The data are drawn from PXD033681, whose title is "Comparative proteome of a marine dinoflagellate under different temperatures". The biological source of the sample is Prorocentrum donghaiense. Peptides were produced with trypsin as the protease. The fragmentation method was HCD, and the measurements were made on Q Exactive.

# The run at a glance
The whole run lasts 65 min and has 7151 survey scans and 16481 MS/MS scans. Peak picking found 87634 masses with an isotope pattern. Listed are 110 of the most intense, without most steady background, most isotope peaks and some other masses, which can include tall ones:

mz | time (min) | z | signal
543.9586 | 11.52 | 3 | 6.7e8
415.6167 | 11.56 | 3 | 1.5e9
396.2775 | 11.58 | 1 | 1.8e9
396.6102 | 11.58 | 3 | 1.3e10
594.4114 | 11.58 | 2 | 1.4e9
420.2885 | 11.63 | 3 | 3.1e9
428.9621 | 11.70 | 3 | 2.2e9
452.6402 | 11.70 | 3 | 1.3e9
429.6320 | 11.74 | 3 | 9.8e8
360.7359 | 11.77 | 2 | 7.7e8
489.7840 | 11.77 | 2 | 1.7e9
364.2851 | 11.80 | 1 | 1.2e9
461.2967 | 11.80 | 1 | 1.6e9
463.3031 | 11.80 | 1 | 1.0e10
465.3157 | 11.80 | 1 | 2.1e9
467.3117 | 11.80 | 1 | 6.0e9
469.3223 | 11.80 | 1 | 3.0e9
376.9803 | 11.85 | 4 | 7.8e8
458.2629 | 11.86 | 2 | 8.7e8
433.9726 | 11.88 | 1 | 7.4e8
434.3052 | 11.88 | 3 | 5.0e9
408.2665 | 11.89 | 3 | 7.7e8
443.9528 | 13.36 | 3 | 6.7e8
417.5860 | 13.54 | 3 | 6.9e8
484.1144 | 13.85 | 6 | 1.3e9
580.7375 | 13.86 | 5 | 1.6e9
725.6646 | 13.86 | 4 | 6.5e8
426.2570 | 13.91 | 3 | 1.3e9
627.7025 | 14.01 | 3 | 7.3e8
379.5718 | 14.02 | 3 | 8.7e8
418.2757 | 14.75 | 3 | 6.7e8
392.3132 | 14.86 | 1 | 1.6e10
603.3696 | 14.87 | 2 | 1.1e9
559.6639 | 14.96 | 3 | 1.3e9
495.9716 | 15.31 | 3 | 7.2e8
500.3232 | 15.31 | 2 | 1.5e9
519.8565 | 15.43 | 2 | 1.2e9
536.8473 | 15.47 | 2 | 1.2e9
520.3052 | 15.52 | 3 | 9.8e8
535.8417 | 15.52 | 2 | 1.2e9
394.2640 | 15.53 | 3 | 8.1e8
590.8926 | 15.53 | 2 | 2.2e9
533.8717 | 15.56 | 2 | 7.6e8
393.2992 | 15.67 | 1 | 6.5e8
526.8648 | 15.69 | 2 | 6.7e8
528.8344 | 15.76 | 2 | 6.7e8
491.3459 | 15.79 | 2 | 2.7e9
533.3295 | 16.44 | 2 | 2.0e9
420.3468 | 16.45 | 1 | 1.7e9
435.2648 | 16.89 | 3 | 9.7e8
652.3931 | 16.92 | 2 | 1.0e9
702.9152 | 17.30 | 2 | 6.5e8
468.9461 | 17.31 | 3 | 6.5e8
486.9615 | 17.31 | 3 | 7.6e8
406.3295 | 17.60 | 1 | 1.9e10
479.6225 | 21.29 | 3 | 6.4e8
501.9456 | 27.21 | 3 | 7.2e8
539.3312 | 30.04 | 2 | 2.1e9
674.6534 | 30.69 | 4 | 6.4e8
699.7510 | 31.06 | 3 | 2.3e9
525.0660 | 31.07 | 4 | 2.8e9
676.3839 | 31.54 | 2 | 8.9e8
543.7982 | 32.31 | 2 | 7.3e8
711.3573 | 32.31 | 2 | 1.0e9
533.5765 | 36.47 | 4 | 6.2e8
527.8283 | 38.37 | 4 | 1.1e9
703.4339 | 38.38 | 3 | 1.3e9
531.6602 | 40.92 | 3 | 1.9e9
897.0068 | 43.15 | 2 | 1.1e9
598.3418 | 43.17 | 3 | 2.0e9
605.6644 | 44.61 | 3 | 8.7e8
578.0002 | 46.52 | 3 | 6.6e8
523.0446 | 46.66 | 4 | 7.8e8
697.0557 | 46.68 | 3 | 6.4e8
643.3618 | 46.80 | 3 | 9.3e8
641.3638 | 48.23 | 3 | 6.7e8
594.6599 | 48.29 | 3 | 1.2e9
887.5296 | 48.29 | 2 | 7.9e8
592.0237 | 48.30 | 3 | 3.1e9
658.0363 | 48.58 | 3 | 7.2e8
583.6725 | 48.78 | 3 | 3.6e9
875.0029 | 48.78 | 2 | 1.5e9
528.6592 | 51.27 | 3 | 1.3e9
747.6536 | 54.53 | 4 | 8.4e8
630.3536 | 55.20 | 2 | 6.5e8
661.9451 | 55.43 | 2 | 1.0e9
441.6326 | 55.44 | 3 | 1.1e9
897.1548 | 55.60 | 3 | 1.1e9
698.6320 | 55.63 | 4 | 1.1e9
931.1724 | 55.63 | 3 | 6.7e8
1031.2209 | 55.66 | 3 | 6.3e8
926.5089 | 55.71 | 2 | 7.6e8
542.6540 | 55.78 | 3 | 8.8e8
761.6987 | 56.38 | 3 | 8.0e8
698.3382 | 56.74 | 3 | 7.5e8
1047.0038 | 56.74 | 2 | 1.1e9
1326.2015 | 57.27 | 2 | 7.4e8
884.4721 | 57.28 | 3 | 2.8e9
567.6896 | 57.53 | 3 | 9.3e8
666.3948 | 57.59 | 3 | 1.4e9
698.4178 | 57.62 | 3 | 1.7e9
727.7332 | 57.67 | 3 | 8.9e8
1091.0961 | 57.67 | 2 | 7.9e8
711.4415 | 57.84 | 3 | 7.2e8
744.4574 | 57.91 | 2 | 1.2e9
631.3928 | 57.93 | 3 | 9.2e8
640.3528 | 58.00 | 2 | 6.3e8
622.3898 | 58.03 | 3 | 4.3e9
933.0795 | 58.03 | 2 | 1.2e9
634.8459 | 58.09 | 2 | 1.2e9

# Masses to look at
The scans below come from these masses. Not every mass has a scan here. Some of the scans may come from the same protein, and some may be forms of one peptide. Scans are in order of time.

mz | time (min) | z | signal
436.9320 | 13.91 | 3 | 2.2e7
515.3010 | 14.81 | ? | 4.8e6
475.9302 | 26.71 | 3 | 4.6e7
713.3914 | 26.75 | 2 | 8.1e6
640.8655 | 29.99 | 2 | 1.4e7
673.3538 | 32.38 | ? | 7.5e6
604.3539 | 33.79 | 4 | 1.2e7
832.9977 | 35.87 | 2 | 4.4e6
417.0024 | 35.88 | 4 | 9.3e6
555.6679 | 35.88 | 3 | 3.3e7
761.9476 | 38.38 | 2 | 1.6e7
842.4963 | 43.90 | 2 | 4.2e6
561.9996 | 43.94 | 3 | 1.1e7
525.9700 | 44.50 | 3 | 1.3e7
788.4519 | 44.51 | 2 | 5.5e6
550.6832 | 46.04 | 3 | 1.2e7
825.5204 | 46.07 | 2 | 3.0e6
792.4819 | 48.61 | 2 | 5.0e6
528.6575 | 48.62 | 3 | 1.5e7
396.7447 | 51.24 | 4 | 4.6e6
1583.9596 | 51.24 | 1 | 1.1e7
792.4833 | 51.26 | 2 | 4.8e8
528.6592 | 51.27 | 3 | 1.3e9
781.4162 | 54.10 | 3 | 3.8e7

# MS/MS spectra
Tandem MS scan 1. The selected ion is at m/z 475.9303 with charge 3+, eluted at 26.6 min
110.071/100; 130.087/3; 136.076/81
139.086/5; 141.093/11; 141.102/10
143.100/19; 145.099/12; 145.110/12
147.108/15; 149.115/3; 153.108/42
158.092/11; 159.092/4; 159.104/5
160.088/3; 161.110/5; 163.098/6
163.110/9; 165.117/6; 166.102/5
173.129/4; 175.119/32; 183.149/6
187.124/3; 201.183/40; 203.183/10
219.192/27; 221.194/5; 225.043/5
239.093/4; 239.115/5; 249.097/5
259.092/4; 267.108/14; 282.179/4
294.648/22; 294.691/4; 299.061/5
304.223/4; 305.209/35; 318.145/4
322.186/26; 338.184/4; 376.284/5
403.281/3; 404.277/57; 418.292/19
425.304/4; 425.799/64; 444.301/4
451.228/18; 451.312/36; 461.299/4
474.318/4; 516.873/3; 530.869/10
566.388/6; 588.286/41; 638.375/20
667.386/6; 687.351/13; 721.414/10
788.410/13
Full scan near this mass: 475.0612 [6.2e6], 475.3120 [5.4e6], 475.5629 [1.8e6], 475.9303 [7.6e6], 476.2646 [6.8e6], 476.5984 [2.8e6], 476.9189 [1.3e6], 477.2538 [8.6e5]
Peak identities: y1 +R (175.119) | y2 +F (322.186) | y3 +E (451.228) | y4 +H (588.286) | y4++ (294.648) | y5 +V (687.351) | y6 +T (788.410) | b1 +[+304.2054]-V (404.277) | b3 +AY (638.375) | y1-NH3 (158.092) | b4-H2O (721.414) | a1 (376.284) | int HE-CO (239.115) | int HE-H2O (249.097) | int HE (267.108) | imm H (110.071) | imm Y (136.076) | tag ion (305.209)
Sequences that fit:
1) [+304.2054]-VAYTVHEFR	99%

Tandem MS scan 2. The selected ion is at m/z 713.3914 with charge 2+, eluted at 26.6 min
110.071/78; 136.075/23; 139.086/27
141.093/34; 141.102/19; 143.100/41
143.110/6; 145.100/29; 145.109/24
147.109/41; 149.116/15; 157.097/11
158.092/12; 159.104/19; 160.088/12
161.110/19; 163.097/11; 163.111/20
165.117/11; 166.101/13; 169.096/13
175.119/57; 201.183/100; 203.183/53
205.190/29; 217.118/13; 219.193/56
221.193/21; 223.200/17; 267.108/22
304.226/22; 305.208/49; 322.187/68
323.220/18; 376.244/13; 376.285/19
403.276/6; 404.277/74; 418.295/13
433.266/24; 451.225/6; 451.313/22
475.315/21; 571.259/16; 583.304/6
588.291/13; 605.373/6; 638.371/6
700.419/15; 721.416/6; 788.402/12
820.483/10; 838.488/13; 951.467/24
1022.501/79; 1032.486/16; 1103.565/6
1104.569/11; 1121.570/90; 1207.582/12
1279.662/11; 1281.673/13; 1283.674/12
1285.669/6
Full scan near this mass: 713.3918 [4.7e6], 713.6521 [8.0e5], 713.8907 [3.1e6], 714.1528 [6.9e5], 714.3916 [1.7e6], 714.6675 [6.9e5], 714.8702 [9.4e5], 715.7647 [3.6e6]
The same neutral mass as scan 1, at another charge and at about the same time. Shared peaks include that scan's b1, b3, y1, y2, y3, y4 and y6.
Peak identities: y1 +R (175.119) | y2 +F (322.187) | y3 +E (451.225) | y4 +H (588.291) | y6 +TV (788.402) | y7 +Y (951.467) | y8 +A (1022.501) | b1 +[+304.2054]-V (404.277) | b2 +A (475.315) | b3 +Y (638.371) | b5 +TV (838.488) | y1-NH3 (158.092) | y4-NH3 (571.259) | b4-H2O (721.416) | b5-H2O (820.483) | a1 (376.285) | imm H (110.071) | imm Y (136.075)
Sequences that fit:
1) [+304.2054]-VAYTVHEFR	99%

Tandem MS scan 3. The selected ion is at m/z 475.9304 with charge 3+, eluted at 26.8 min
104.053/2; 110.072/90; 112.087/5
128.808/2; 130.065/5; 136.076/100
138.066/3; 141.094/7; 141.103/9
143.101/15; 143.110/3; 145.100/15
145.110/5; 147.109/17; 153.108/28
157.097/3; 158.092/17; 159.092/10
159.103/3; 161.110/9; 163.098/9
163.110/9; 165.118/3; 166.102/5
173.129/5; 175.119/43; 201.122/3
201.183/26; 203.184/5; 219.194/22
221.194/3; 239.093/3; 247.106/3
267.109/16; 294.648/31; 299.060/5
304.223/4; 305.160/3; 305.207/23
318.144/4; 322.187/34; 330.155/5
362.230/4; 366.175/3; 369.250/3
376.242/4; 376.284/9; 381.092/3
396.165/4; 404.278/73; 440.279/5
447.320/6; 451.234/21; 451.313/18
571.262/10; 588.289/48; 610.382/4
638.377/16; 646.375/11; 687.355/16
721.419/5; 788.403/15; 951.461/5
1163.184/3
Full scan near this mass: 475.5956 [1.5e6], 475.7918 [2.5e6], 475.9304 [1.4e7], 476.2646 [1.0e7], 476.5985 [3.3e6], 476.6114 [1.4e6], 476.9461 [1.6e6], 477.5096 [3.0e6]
Same precursor as scan 1 and at about the same time. Recurring here: that scan's b3, y1, y2, y3, y4, y4++, y5 and y6.
Peak identities: y1 +R (175.119) | y2 +F (322.187) | y3 +E (451.234) | y4 +H (588.289) | y4++ (294.648) | y5 +V (687.355) | y6 +T (788.403) | y7 +Y (951.461) | b1 +[+304.2054]-V (404.278) | b3 +AY (638.377) | y1-NH3 (158.092) | y2-NH3 (305.160) | y4-NH3 (571.262) | b4-H2O (721.419) | a1 (376.284) | a2 (447.320) | a3 (610.382) | int TV-CO (173.129) | int TV (201.122) | int HE (267.109) | int VHE (366.175) | imm H (110.072) | imm R-NH3 (112.087) | imm Y (136.076)
Sequences that fit:
1) [+304.2054]-VAYTVHEFR	99%

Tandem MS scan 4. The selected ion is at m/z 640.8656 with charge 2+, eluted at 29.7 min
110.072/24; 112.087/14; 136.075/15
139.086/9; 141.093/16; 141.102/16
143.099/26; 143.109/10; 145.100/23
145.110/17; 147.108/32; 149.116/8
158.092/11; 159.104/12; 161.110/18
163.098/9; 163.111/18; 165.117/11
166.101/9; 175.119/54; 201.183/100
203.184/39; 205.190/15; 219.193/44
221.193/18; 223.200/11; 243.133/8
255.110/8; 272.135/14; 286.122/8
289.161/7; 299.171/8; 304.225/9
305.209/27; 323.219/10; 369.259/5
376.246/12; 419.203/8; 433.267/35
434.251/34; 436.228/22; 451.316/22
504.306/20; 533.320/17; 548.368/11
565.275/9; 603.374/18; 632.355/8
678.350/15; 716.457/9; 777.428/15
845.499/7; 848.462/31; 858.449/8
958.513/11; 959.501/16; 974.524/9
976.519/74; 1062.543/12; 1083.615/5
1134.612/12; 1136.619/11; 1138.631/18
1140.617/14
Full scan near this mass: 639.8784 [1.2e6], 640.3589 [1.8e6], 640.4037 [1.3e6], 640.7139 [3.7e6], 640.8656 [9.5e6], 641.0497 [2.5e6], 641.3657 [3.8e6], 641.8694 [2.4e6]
Peak identities: y1 +R (175.119) | y2 +N (289.161) | y3 +F (436.228) | y4 +E (565.275) | y5 +L (678.350) | y6 +V (777.428) | y7 +A (848.462) | b1 +[+304.2054]-Q (433.267) | b2 +A (504.306) | b3 +V (603.374) | b4 +L (716.457) | b5 +E (845.499) | y1-NH3 (158.092) | y2-NH3 (272.135) | y3-NH3 (419.203) | prec-NH3++ (632.355) | imm R-NH3 (112.087) | tag ion (305.209)
Sequences that fit:
1) [+304.2054]-QAVLEFNR	99%

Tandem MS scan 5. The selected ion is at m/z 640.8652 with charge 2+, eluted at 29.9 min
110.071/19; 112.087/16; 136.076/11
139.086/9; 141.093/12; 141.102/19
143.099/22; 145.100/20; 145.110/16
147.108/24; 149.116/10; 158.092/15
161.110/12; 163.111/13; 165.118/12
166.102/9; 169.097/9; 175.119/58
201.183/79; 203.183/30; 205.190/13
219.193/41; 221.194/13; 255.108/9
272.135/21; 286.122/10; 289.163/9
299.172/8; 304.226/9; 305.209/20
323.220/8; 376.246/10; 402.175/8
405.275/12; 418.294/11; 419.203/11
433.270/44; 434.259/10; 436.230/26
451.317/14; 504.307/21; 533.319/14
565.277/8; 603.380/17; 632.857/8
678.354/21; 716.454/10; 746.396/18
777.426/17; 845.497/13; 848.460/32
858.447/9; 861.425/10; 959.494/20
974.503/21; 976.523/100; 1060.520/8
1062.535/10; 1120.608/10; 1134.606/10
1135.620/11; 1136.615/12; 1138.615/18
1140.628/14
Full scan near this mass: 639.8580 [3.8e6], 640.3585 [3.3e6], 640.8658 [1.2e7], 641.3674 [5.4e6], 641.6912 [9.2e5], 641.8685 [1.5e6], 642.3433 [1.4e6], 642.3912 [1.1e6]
Same precursor as scan 4 and at about the same time. Recurring here: that scan's b5, y1, y2, y3, y4, y5, y6 and y7.
Peak identities: y1 +R (175.119) | y2 +N (289.163) | y3 +F (436.230) | y4 +E (565.277) | y5 +L (678.354) | y6 +V (777.426) | y7 +A (848.460) | b1 +[+304.2054]-Q (433.270) | b2 +A (504.307) | b3 +V (603.380) | b4 +L (716.454) | b5 +E (845.497) | y1-NH3 (158.092) | y2-NH3 (272.135) | y3-NH3 (419.203) | a1 (405.275) | imm R-NH3 (112.087)
Sequences that fit:
1) [+304.2054]-QAVLEFNR	99%

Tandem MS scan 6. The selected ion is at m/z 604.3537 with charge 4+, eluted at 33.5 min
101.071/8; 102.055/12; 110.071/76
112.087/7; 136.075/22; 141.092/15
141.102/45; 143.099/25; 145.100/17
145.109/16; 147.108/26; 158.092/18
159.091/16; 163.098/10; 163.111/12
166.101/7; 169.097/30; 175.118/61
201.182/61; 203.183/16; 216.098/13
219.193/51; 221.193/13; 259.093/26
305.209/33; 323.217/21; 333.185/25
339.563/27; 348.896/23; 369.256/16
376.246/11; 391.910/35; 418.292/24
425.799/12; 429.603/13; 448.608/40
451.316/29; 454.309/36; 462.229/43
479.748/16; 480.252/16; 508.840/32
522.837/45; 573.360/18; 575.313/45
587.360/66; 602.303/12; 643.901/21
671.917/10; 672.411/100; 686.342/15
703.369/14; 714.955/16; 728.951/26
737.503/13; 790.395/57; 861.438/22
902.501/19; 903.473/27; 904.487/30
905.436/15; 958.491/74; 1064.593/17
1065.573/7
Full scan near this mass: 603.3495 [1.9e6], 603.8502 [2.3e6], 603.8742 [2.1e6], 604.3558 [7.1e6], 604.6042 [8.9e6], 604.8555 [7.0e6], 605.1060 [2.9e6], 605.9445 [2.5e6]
Peak identities: y1 +R (175.118) | y3 +AS (333.185) | y4 +E (462.229) | y5 +L (575.313) | y6 +Q (703.369) | y7 +S (790.395) | y8 +A (861.438) | y9 +P (958.491) | y9++ (479.748) | b1 +[+304.2054]-K[+304.2054] (737.503) | b1++ (369.256) | b2++ +L (425.799) | b3++ +G (454.309) | b4++ +H (522.837) | b4+++ (348.896) | b5++ +E (587.360) | b5+++ (391.910) | b6++ +L (643.901) | b6+++ (429.603) | b7++ +G (672.411) | b7+++ (448.608) | b8++ +I (728.951) | y1-NH3 (158.092) | y6-NH3 (686.342) | int PA-CO (141.102) | int PA (169.097) | int SQ (216.098) | imm Q (101.071) | imm E (102.055) | imm H (110.071) | imm R-NH3 (112.087) | tag ion (305.209) | y9++ iso1 (480.252)
Sequences that fit:
1) [+304.2054]-K[+304.2054]LGHELGIPASQLEASR	99%

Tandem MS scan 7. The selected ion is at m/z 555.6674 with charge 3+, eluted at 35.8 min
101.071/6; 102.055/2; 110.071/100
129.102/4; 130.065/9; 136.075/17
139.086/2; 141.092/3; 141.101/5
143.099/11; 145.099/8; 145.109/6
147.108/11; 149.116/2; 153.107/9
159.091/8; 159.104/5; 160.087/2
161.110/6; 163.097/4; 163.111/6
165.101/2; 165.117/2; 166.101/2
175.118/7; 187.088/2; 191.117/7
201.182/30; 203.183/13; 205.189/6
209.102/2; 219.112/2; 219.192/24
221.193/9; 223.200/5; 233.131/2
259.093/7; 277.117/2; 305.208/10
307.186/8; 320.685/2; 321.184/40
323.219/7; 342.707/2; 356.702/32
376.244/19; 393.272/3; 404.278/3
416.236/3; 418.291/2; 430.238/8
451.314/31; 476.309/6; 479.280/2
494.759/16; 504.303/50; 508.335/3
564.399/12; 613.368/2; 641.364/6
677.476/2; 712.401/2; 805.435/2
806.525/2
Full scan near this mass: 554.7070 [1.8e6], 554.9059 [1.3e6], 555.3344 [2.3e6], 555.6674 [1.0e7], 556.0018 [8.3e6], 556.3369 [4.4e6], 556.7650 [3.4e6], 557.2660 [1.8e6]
Peak identities: y1 +K[+304.2054] (451.314) | y2 +L (564.399) | y3 +L (677.476) | y4 +E (806.525) | b1 +[+304.2054]-A (376.244) | b2 +Q (504.303) | b3 +H (641.364) | b3++ (321.184) | b4 +A (712.401) | b4++ (356.702) | b5++ +F (430.238) | b6++ +E (494.759) | a2 (476.309) | a3 (613.368) | int AF-CO (191.117) | int HA (209.102) | int AF (219.112) | int FE (277.117) | imm Q (101.071) | imm E (102.055) | imm H (110.071) | tag ion (305.208)
Sequences that fit:
1) [+304.2054]-AQHAFELLK[+304.2054]	99%

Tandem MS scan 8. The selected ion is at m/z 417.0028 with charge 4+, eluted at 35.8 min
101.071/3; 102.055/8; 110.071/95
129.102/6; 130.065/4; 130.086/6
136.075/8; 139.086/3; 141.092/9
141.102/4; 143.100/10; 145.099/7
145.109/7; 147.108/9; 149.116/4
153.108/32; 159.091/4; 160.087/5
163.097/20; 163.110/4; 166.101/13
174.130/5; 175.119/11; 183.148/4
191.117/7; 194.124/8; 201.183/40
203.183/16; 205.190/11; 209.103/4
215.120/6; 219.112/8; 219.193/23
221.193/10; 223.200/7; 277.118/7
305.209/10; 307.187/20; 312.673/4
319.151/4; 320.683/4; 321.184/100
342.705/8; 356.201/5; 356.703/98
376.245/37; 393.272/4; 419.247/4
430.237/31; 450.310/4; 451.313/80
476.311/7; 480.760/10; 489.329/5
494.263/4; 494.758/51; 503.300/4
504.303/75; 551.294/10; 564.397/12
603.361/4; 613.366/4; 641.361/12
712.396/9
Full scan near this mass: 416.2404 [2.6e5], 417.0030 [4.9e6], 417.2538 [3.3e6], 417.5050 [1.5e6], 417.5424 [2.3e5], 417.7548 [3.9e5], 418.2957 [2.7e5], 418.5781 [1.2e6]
The same neutral mass as scan 7, in a different charge state and at about the same time. The peaks in common include that scan's b3, b3++, b4, b4++, b5++, b6++, y1 and y2.
Peak identities: y1 +K[+304.2054] (451.313) | y2 +L (564.397) | b1 +[+304.2054]-A (376.245) | b2 +Q (504.303) | b3 +H (641.361) | b3++ (321.184) | b4 +A (712.396) | b4++ (356.703) | b5++ +F (430.237) | b6++ +E (494.758) | b7++ +L (551.294) | b3-NH3++ (312.673) | a2 (476.311) | a3 (613.366) | int AF-CO (191.117) | int HA (209.103) | int AF (219.112) | int FE (277.118) | imm Q (101.071) | imm E (102.055) | imm H (110.071) | tag ion (305.209)
Sequences that fit:
1) [+304.2054]-AQHAFELLK[+304.2054]	99%

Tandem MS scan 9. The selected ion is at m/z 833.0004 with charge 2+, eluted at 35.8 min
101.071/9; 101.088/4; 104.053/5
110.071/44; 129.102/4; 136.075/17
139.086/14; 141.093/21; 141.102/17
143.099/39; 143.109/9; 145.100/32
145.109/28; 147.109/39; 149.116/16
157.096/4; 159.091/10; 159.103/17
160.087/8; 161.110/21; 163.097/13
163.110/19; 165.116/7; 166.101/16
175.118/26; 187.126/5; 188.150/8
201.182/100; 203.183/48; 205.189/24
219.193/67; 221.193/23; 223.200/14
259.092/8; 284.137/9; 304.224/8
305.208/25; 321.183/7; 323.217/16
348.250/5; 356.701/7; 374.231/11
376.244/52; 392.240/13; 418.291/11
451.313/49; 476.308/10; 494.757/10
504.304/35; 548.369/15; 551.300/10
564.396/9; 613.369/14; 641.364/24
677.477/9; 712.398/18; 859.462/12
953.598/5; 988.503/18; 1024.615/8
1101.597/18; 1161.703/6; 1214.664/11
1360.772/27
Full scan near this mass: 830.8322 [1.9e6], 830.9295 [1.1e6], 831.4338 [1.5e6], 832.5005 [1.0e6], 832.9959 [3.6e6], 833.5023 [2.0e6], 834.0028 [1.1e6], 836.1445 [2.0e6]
The same neutral mass as scan 8, at another charge and at about the same time. The peaks in common include that scan's b2, b3, b4, b4++, b6++, b7++, y1 and y2.
Peak identities: y1 +K[+304.2054] (451.313) | y2 +L (564.396) | y3 +L (677.477) | y5 +FE (953.598) | y6 +A (1024.615) | y7 +H (1161.703) | b1 +[+304.2054]-A (376.244) | b2 +Q (504.304) | b3 +H (641.364) | b4 +A (712.398) | b4++ (356.701) | b5 +F (859.462) | b6 +E (988.503) | b6++ (494.757) | b7 +L (1101.597) | b7++ (551.300) | b8 +L (1214.664) | a1 (348.250) | a2 (476.308) | a3 (613.369) | imm Q (101.071) | imm H (110.071) | tag ion (305.208)
Sequences that fit:
1) [+304.2054]-AQHAFELLK[+304.2054]	99%

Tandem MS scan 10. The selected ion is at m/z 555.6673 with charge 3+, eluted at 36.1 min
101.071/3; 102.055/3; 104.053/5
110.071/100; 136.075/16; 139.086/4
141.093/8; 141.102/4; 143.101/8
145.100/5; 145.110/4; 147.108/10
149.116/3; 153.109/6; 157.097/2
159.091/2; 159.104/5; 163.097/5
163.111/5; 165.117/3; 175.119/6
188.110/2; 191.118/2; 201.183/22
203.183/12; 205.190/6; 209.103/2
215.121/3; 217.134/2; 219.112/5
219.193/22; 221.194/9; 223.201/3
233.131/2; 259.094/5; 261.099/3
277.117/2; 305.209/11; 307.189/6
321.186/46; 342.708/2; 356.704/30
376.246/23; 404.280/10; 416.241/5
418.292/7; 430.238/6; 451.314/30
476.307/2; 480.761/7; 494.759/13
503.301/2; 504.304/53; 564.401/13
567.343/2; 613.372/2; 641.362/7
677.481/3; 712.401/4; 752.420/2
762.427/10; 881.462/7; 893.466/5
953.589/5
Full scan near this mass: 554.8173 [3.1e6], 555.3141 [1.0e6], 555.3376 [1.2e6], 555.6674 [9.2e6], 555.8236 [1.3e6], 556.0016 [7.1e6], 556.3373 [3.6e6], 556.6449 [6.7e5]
Same precursor as scan 7 and at about the same time. The peaks in common include that scan's b3++, b4, b4++, b5++, b6++, y1, y2 and y3.
Peak identities: y1 +K[+304.2054] (451.314) | y2 +L (564.401) | y3 +L (677.481) | y5 +FE (953.589) | b1 +[+304.2054]-A (376.246) | b2 +Q (504.304) | b3 +H (641.362) | b3++ (321.186) | b4 +A (712.401) | b4++ (356.704) | b5++ +F (430.238) | b6++ +E (494.759) | a2 (476.307) | a3 (613.372) | int AF-CO (191.118) | int HA (209.103) | int AF (219.112) | int FE (277.117) | imm Q (101.071) | imm E (102.055) | imm H (110.071) | tag ion (305.209)
Sequences that fit:
1) [+304.2054]-AQHAFELLK[+304.2054]	99%

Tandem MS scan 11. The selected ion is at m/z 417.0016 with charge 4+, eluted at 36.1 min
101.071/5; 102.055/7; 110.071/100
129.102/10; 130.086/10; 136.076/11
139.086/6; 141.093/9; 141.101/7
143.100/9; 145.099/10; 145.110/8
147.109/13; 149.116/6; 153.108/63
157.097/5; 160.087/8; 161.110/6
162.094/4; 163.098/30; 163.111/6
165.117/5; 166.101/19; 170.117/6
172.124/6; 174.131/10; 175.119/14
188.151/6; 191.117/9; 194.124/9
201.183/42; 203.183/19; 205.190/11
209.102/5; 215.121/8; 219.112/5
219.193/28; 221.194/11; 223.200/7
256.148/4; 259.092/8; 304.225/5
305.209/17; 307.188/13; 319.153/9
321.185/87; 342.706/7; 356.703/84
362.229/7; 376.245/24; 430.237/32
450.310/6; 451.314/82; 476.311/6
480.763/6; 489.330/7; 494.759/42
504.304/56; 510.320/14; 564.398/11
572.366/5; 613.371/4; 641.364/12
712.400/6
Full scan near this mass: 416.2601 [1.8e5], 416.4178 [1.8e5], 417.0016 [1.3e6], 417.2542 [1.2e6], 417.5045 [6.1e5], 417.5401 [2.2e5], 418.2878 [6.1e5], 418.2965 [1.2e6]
Same neutral mass as scan 10, at another charge and at about the same time. The peaks in common include scan 10's b3, b3++, b4, b4++, b5++, b6++, y1 and y2.
Peak identities: y1 +K[+304.2054] (451.314) | y2 +L (564.398) | b1 +[+304.2054]-A (376.245) | b2 +Q (504.304) | b3 +H (641.364) | b3++ (321.185) | b4 +A (712.400) | b4++ (356.703) | b5++ +F (430.237) | b6++ +E (494.759) | a2 (476.311) | a3 (613.371) | int AF-CO (191.117) | int HA (209.102) | int AF (219.112) | imm Q (101.071) | imm E (102.055) | imm H (110.071) | tag ion (305.209)
Sequences that fit:
1) [+304.2054]-AQHAFELLK[+304.2054]	99%

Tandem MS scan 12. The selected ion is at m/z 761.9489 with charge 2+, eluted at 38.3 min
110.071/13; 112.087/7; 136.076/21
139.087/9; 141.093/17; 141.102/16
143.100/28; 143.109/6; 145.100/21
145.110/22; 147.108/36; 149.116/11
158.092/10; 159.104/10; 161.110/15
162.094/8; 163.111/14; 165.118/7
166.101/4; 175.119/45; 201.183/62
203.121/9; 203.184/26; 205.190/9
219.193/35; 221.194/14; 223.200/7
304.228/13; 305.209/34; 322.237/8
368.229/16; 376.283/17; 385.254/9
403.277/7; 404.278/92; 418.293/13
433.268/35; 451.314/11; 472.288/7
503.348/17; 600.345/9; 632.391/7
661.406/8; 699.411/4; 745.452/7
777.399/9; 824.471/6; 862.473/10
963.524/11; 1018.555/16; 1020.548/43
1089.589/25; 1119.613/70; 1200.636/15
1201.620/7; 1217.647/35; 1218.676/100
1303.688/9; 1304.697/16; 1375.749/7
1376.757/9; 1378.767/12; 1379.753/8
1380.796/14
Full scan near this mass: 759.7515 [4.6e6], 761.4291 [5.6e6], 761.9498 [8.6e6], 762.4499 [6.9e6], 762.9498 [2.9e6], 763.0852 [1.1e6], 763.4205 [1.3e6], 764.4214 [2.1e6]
Peak identities: y1 +R (175.119) | y3 +PL (385.254) | y4 +S (472.288) | y5 +Q (600.345) | y6 +V (699.411) | y7 +Y (862.473) | y8 +T (963.524) | y9 +G (1020.548) | y10 +V (1119.613) | b1 +[+304.2054]-V (404.278) | b2 +V (503.348) | b4 +GT (661.406) | b5 +Y (824.471) | y1-NH3 (158.092) | y3-NH3 (368.229) | b9-NH3 (1218.676) | a1 (376.283) | imm R-NH3 (112.087) | imm Y (136.076)
Sequences that fit:
1) [+304.2054]-VVGTYVQSPLR	99%

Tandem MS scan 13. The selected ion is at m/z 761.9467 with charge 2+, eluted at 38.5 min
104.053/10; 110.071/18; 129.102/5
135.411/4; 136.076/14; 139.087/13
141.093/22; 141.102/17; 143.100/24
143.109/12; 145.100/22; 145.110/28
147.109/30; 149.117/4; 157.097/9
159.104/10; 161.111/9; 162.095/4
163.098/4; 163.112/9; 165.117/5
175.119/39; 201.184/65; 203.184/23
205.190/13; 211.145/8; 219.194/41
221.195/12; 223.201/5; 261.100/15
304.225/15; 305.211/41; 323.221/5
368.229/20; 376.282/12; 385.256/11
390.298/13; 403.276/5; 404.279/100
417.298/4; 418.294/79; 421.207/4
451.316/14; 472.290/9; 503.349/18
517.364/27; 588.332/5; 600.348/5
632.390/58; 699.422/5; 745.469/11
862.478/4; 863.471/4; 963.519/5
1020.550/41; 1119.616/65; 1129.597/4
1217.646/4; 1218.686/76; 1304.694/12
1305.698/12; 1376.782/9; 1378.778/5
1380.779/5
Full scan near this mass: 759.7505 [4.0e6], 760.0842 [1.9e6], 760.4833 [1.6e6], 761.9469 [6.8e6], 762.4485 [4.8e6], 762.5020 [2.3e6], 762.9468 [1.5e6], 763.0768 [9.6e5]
Same precursor as scan 12 and at about the same time. Recurring here: scan 12's y3, y4, y5, y6, y7, y8, y9 and y10.
Peak identities: y1 +R (175.119) | y3 +PL (385.256) | y4 +S (472.290) | y5 +Q (600.348) | y6 +V (699.422) | y7 +Y (862.478) | y8 +T (963.519) | y9 +G (1020.550) | y10 +V (1119.616) | b1 +[+304.2054]-V (404.279) | b2 +V (503.349) | y3-NH3 (368.229) | b9-NH3 (1218.686) | a1 (376.282) | int VGTY (421.207) | imm Y (136.076) | tag ion (305.211)
Sequences that fit:
1) [+304.2054]-VVGTYVQSPLR	99%

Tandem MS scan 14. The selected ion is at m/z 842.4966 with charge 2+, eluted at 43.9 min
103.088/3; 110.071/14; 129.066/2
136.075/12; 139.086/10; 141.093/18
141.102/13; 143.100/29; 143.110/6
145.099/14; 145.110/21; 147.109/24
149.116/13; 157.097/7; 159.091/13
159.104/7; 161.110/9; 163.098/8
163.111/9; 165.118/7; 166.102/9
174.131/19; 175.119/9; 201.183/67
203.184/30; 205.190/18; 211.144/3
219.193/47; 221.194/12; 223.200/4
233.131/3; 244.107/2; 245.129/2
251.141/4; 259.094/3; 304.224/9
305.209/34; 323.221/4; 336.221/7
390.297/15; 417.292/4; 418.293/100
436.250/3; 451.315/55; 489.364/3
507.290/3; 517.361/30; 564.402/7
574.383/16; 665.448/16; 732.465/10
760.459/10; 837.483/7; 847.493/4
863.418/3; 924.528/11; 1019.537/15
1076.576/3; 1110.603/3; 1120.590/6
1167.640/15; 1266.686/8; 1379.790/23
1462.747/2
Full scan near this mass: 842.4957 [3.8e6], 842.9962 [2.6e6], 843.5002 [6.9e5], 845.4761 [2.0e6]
Peak identities: y1 +K[+304.2054] (451.315) | y2 +I (564.402) | y3 +T (665.448) | y5 +GD (837.483) | y6 +S (924.528) | y7 +W (1110.603) | y8 +G (1167.640) | y9 +V (1266.686) | b1 +[+304.2054]-L (418.293) | b2 +V (517.361) | b3 +G (574.383) | b4 +W (760.459) | b5 +S (847.493) | b7 +GD (1019.537) | b8 +T (1120.590) | a1 (390.297) | a2 (489.364) | a4 (732.465) | imm W (159.091) | tag ion (305.209)
Sequences that fit:
1) [+304.2054]-LVGWSGDTIK[+304.2054]	99%

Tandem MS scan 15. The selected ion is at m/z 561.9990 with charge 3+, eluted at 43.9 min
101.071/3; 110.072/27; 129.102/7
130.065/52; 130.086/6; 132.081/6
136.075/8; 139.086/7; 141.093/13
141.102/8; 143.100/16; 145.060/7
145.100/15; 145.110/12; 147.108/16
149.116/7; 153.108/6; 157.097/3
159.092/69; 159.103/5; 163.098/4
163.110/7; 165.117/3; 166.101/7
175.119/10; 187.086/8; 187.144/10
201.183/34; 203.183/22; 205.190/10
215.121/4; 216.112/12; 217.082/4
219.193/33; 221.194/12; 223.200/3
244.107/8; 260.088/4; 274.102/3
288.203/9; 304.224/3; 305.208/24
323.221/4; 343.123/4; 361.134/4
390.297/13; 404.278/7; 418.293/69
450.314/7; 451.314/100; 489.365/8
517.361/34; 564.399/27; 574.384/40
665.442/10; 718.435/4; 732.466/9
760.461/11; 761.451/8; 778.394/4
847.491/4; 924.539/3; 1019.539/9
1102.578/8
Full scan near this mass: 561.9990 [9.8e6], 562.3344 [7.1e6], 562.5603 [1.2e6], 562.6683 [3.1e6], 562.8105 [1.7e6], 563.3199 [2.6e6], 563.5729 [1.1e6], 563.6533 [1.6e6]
Same neutral mass as scan 14, at another charge and at about the same time. Recurring here: scan 14's b2, b3, b4, b5, b7, y1, y2 and y3.
Peak identities: y1 +K[+304.2054] (451.314) | y2 +I (564.399) | y3 +T (665.442) | b1 +[+304.2054]-L (418.293) | b2 +V (517.361) | b3 +G (574.384) | b4 +W (760.461) | b5 +S (847.491) | b7 +GD (1019.539) | b8-H2O (1102.578) | a1 (390.297) | a2 (489.365) | a4 (732.466) | int VG-CO (129.102) | int SG (145.060) | int VG (157.097) | int GW-CO (216.112) | int DT (217.082) | int GW (244.107) | int GDT (274.102) | int SGDT (361.134) | imm W (159.092) | tag ion (305.208)
Sequences that fit:
1) [+304.2054]-LVGWSGDTIK[+304.2054]	99%

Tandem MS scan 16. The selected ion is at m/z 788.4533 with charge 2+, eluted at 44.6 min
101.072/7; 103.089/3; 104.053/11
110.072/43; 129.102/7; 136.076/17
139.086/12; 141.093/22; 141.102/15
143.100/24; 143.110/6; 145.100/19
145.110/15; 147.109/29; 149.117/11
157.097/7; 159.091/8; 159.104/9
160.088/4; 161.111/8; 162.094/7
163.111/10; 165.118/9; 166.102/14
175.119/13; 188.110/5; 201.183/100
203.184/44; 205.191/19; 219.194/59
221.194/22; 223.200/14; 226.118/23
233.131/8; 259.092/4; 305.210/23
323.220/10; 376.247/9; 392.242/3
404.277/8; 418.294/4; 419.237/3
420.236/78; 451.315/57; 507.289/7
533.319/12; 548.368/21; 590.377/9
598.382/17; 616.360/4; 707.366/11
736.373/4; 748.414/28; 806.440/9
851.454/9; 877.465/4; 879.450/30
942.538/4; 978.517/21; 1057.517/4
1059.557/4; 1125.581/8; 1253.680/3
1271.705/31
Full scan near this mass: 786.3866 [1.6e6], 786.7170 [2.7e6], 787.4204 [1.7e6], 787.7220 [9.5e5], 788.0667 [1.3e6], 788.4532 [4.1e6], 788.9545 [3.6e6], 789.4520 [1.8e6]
Peak identities: y1 +K[+304.2054] (451.315) | y2 +F (598.382) | y5 +NMV (942.538) | b1 +[+304.2054]-D (420.236) | b2 +L (533.319) | b4 +TN (748.414) | b5 +M (879.450) | b6 +V (978.517) | b7 +F (1125.581) | b3-H2O (616.360) | a1 (392.242) | a5 (851.454) | imm M (104.053) | tag ion (305.210)
Sequences that fit:
1) [+304.2054]-DLTNMVFK[+304.2054]	99%

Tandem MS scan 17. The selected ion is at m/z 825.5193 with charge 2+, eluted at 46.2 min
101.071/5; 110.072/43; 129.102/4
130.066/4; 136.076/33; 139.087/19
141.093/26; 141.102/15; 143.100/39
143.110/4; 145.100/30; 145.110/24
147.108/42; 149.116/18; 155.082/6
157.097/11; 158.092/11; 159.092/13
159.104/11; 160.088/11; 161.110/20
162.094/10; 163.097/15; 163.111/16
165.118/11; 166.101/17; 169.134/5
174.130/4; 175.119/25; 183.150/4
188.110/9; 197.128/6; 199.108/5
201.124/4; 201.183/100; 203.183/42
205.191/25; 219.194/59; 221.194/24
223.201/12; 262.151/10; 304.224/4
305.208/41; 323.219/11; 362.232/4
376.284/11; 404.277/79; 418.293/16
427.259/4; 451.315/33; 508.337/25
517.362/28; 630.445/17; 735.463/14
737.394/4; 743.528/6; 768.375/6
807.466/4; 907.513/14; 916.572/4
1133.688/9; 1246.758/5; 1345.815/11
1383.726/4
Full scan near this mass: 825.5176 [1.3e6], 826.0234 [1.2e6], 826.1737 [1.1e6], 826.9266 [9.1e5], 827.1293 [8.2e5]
Peak identities: y1 +K[+304.2054] (451.315) | y2 +G (508.337) | y5 +GAV (735.463) | y7 +GD (907.513) | y10 +ILL (1246.758) | b1 +[+304.2054]-V (404.277) | b2 +I (517.362) | b3 +L (630.445) | b4 +L (743.528) | a1 (376.284) | tag ion (305.208)
Sequences that fit:
1) [+304.2054]-VILLGDGAVGK[+304.2054]	85%

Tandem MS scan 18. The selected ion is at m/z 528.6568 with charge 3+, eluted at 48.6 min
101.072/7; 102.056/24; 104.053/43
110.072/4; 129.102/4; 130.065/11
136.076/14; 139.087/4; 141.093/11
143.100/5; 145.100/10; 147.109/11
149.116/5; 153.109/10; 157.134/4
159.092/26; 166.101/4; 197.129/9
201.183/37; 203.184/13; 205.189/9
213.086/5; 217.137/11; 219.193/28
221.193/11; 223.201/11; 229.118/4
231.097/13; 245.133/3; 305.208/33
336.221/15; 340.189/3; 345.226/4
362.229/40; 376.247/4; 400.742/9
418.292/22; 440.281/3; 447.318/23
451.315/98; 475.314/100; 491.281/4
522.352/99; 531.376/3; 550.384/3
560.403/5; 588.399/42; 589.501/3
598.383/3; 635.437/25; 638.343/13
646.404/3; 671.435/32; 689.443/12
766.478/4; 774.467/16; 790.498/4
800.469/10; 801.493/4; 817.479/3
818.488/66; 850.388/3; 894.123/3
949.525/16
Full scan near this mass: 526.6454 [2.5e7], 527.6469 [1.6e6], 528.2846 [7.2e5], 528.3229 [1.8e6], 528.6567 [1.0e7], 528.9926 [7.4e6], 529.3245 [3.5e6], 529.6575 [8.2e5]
Peak identities: y1 +K[+304.2054] (451.315) | y2 +A (522.352) | y3 +I (635.437) | y4 +M (766.478) | b1 +[+304.2054]-G (362.229) | b2 +L (475.314) | b3 +I (588.399) | b4 +T (689.443) | b5 +E (818.488) | b6 +M (949.525) | b4-H2O (671.435) | b5-H2O (800.469) | a2 (447.318) | a3 (560.403) | int TE-H2O (213.086) | int TE (231.097) | imm E (102.056) | imm M (104.053) | tag ion (305.208)
Sequences that fit:
1) [+304.2054]-GLITEMIAK[+304.2054]	99%

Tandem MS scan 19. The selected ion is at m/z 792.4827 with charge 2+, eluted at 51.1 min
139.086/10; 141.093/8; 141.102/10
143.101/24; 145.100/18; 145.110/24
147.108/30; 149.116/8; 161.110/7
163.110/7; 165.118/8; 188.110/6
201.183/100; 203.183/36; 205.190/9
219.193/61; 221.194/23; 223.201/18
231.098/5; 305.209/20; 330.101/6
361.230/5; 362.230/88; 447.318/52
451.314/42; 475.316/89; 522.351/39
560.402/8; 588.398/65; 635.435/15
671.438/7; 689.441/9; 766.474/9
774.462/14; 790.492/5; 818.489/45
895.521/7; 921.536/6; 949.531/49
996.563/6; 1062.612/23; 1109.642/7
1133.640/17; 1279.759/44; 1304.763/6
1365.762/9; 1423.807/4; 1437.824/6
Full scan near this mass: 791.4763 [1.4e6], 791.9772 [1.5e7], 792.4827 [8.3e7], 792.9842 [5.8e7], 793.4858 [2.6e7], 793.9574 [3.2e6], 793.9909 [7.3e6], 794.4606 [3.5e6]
The same neutral mass as scan 18, at another charge, but 3 min later. Recurring here: that scan's b3, b4, b5, b6, y1, y2, y3 and y4.
Peak identities: y1 +K[+304.2054] (451.314) | y2 +A (522.351) | y3 +I (635.435) | y4 +M (766.474) | y5 +E (895.521) | y6 +T (996.563) | y7 +I (1109.642) | b1 +[+304.2054]-G (362.230) | b2 +L (475.316) | b3 +I (588.398) | b4 +T (689.441) | b5 +E (818.489) | b6 +M (949.531) | b7 +I (1062.612) | b8 +A (1133.640) | b4-H2O (671.438) | a2 (447.318) | a3 (560.402) | a5 (790.492) | a6 (921.536) | int TE (231.098) | tag ion (305.209)
Sequences that fit:
1) [+304.2054]-GLITEMIAK[+304.2054]	99%

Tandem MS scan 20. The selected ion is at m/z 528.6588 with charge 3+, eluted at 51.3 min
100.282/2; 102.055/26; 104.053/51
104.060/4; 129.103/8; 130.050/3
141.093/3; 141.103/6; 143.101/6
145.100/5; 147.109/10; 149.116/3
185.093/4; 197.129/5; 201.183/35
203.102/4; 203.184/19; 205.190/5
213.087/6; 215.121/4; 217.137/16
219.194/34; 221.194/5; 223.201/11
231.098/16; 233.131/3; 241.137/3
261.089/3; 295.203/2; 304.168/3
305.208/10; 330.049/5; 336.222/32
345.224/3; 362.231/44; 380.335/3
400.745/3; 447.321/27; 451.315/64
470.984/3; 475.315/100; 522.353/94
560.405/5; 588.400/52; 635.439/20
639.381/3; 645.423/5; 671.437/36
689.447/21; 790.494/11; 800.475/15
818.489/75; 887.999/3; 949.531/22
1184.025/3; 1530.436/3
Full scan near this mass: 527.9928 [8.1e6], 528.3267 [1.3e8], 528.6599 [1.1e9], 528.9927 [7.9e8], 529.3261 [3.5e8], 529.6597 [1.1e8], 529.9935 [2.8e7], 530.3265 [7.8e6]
The same neutral mass as scan 19, at another charge and at about the same time. The peaks in common include scan 19's b2, b3, b4, b5, b6, y1, y2 and y3.
Peak identities: y1 +K[+304.2054] (451.315) | y2 +A (522.353) | y3 +I (635.439) | b1 +[+304.2054]-G (362.231) | b2 +L (475.315) | b3 +I (588.400) | b4 +T (689.447) | b5 +E (818.489) | b6 +M (949.531) | b4-H2O (671.437) | b5-H2O (800.475) | a2 (447.321) | a3 (560.405) | a5 (790.494) | int TE-CO (203.102) | int TE-H2O (213.087) | int TE (231.098) | int EM (261.089) | imm E (102.055) | imm M (104.053)
Sequences that fit:
1) [+304.2054]-GLITEMIAK[+304.2054]	99%

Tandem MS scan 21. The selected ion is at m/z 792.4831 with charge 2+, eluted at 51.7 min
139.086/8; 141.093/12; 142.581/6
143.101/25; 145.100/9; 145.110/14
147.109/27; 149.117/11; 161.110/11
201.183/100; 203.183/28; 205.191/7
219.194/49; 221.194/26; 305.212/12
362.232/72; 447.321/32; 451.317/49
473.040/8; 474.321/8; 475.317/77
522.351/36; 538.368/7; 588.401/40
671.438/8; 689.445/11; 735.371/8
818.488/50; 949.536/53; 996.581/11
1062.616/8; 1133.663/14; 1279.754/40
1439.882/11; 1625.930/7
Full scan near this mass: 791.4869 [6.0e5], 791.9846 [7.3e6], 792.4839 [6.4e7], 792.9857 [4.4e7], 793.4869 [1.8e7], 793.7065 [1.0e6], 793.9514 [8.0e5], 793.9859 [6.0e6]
The same precursor as scan 19. Recurring here: that scan's b4, b5, b6, b7, b8, y1, y2 and y6.
Peak identities: y1 +K[+304.2054] (451.317) | y2 +A (522.351) | y6 (996.581) | b1 +[+304.2054]-G (362.232) | b2 +L (475.317) | b3 +I (588.401) | b4 +T (689.445) | b5 +E (818.488) | b6 +M (949.536) | b7 +I (1062.616) | b8 +A (1133.663) | b4-H2O (671.438) | a2 (447.321) | tag ion (305.212)
Sequences that fit:
1) [+304.2054]-GLITEMIAK[+304.2054]	99%

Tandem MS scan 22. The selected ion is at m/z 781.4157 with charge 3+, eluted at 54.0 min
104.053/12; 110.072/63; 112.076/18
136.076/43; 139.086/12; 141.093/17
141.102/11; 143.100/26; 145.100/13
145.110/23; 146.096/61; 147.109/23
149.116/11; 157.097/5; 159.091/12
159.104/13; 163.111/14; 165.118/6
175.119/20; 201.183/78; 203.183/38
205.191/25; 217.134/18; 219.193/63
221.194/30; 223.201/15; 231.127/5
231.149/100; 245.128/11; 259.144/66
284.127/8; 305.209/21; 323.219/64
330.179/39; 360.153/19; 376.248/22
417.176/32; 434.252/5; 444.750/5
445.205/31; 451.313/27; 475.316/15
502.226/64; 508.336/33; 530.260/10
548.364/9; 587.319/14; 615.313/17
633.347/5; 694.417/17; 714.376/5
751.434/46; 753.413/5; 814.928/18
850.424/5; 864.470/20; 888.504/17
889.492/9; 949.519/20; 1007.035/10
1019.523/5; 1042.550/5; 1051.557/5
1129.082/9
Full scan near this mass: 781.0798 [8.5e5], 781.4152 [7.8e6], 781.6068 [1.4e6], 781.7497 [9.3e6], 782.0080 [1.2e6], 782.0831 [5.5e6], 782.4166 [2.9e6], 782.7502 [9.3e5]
Peak identities: no ion series assigned
Sequences that fit: none found

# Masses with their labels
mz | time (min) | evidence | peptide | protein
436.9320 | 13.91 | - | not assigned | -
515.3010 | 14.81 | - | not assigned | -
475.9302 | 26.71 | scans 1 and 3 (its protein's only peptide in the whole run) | [+304.2054]-VAYTVHEFR | Uncharacterized protein (A0ABN9RLC5) (rests on one peptide)
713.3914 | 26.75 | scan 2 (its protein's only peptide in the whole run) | [+304.2054]-VAYTVHEFR | Uncharacterized protein (A0ABN9RLC5) (rests on one peptide)
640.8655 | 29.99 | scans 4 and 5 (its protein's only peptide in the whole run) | [+304.2054]-QAVLEFNR | Cation-transporting P-type ATPase N-terminal domain-containing protein (A0ABN9RIV1) (rests on one peptide)
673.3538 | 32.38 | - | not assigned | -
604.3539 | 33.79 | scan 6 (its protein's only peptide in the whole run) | [+304.2054]-K[+304.2054]LGHELGIPASQLEASR | isopentenyl-diphosphate Delta-isomerase (A0ABN9TE63) (rests on one peptide)
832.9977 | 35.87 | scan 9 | [+304.2054]-AQHAFELLK[+304.2054] | a variant or close relative of Uncharacterized protein (A0ABN9TTR1)
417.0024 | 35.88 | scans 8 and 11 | [+304.2054]-AQHAFELLK[+304.2054] | a variant or close relative of Uncharacterized protein (A0ABN9TTR1)
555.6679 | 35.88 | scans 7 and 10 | [+304.2054]-AQHAFELLK[+304.2054] | a variant or close relative of Uncharacterized protein (A0ABN9TTR1)
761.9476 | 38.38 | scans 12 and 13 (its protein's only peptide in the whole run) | [+304.2054]-VVGTYVQSPLR | SsuA/THI5-like domain-containing protein (A0ABN9PDF2) (rests on one peptide)
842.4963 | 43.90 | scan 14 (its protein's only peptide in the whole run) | [+304.2054]-LVGWSGDTIK[+304.2054] | Uncharacterized protein (A0ABN9UJ73) (rests on one peptide)
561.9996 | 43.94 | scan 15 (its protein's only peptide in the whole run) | [+304.2054]-LVGWSGDTIK[+304.2054] | Uncharacterized protein (A0ABN9UJ73) (rests on one peptide)
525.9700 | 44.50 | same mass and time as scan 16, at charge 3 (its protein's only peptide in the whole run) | [+304.2054]-DLTNMVFK[+304.2054] | Uncharacterized protein (A0ABN9QFL9) (rests on one peptide)
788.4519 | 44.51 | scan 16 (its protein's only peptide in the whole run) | [+304.2054]-DLTNMVFK[+304.2054] | Uncharacterized protein (A0ABN9QFL9) (rests on one peptide)
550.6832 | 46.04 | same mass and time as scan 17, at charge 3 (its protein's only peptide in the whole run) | [+304.2054]-VILLGDGAVGK[+304.2054] | Ras-related protein Rab-28 (A0ABN9RB30) (rests on one peptide)
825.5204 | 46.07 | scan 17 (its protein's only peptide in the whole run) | [+304.2054]-VILLGDGAVGK[+304.2054] | Ras-related protein Rab-28 (A0ABN9RB30) (rests on one peptide)
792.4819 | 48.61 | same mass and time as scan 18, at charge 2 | [+304.2054]-GLITEMIAK[+304.2054] | Uncharacterized protein (A0ABN9TTR1)
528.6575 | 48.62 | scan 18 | [+304.2054]-GLITEMIAK[+304.2054] | Uncharacterized protein (A0ABN9TTR1)
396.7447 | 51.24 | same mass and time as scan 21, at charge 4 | [+304.2054]-GLITEMIAK[+304.2054] | Uncharacterized protein (A0ABN9TTR1)
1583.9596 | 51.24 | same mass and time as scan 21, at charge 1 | [+304.2054]-GLITEMIAK[+304.2054] | Uncharacterized protein (A0ABN9TTR1)
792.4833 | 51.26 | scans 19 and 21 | [+304.2054]-GLITEMIAK[+304.2054] | Uncharacterized protein (A0ABN9TTR1)
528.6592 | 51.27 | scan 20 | [+304.2054]-GLITEMIAK[+304.2054] | Uncharacterized protein (A0ABN9TTR1)
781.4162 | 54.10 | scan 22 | not assigned | -

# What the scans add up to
- Scans 7, 8, 9, 10, 11, 18, 19, 20 and 21: 2 peptides of Uncharacterized protein (PCOR1329_LOCUS41944, A0ABN9TTR1, Prorocentrum cordatum) or of its close relatives.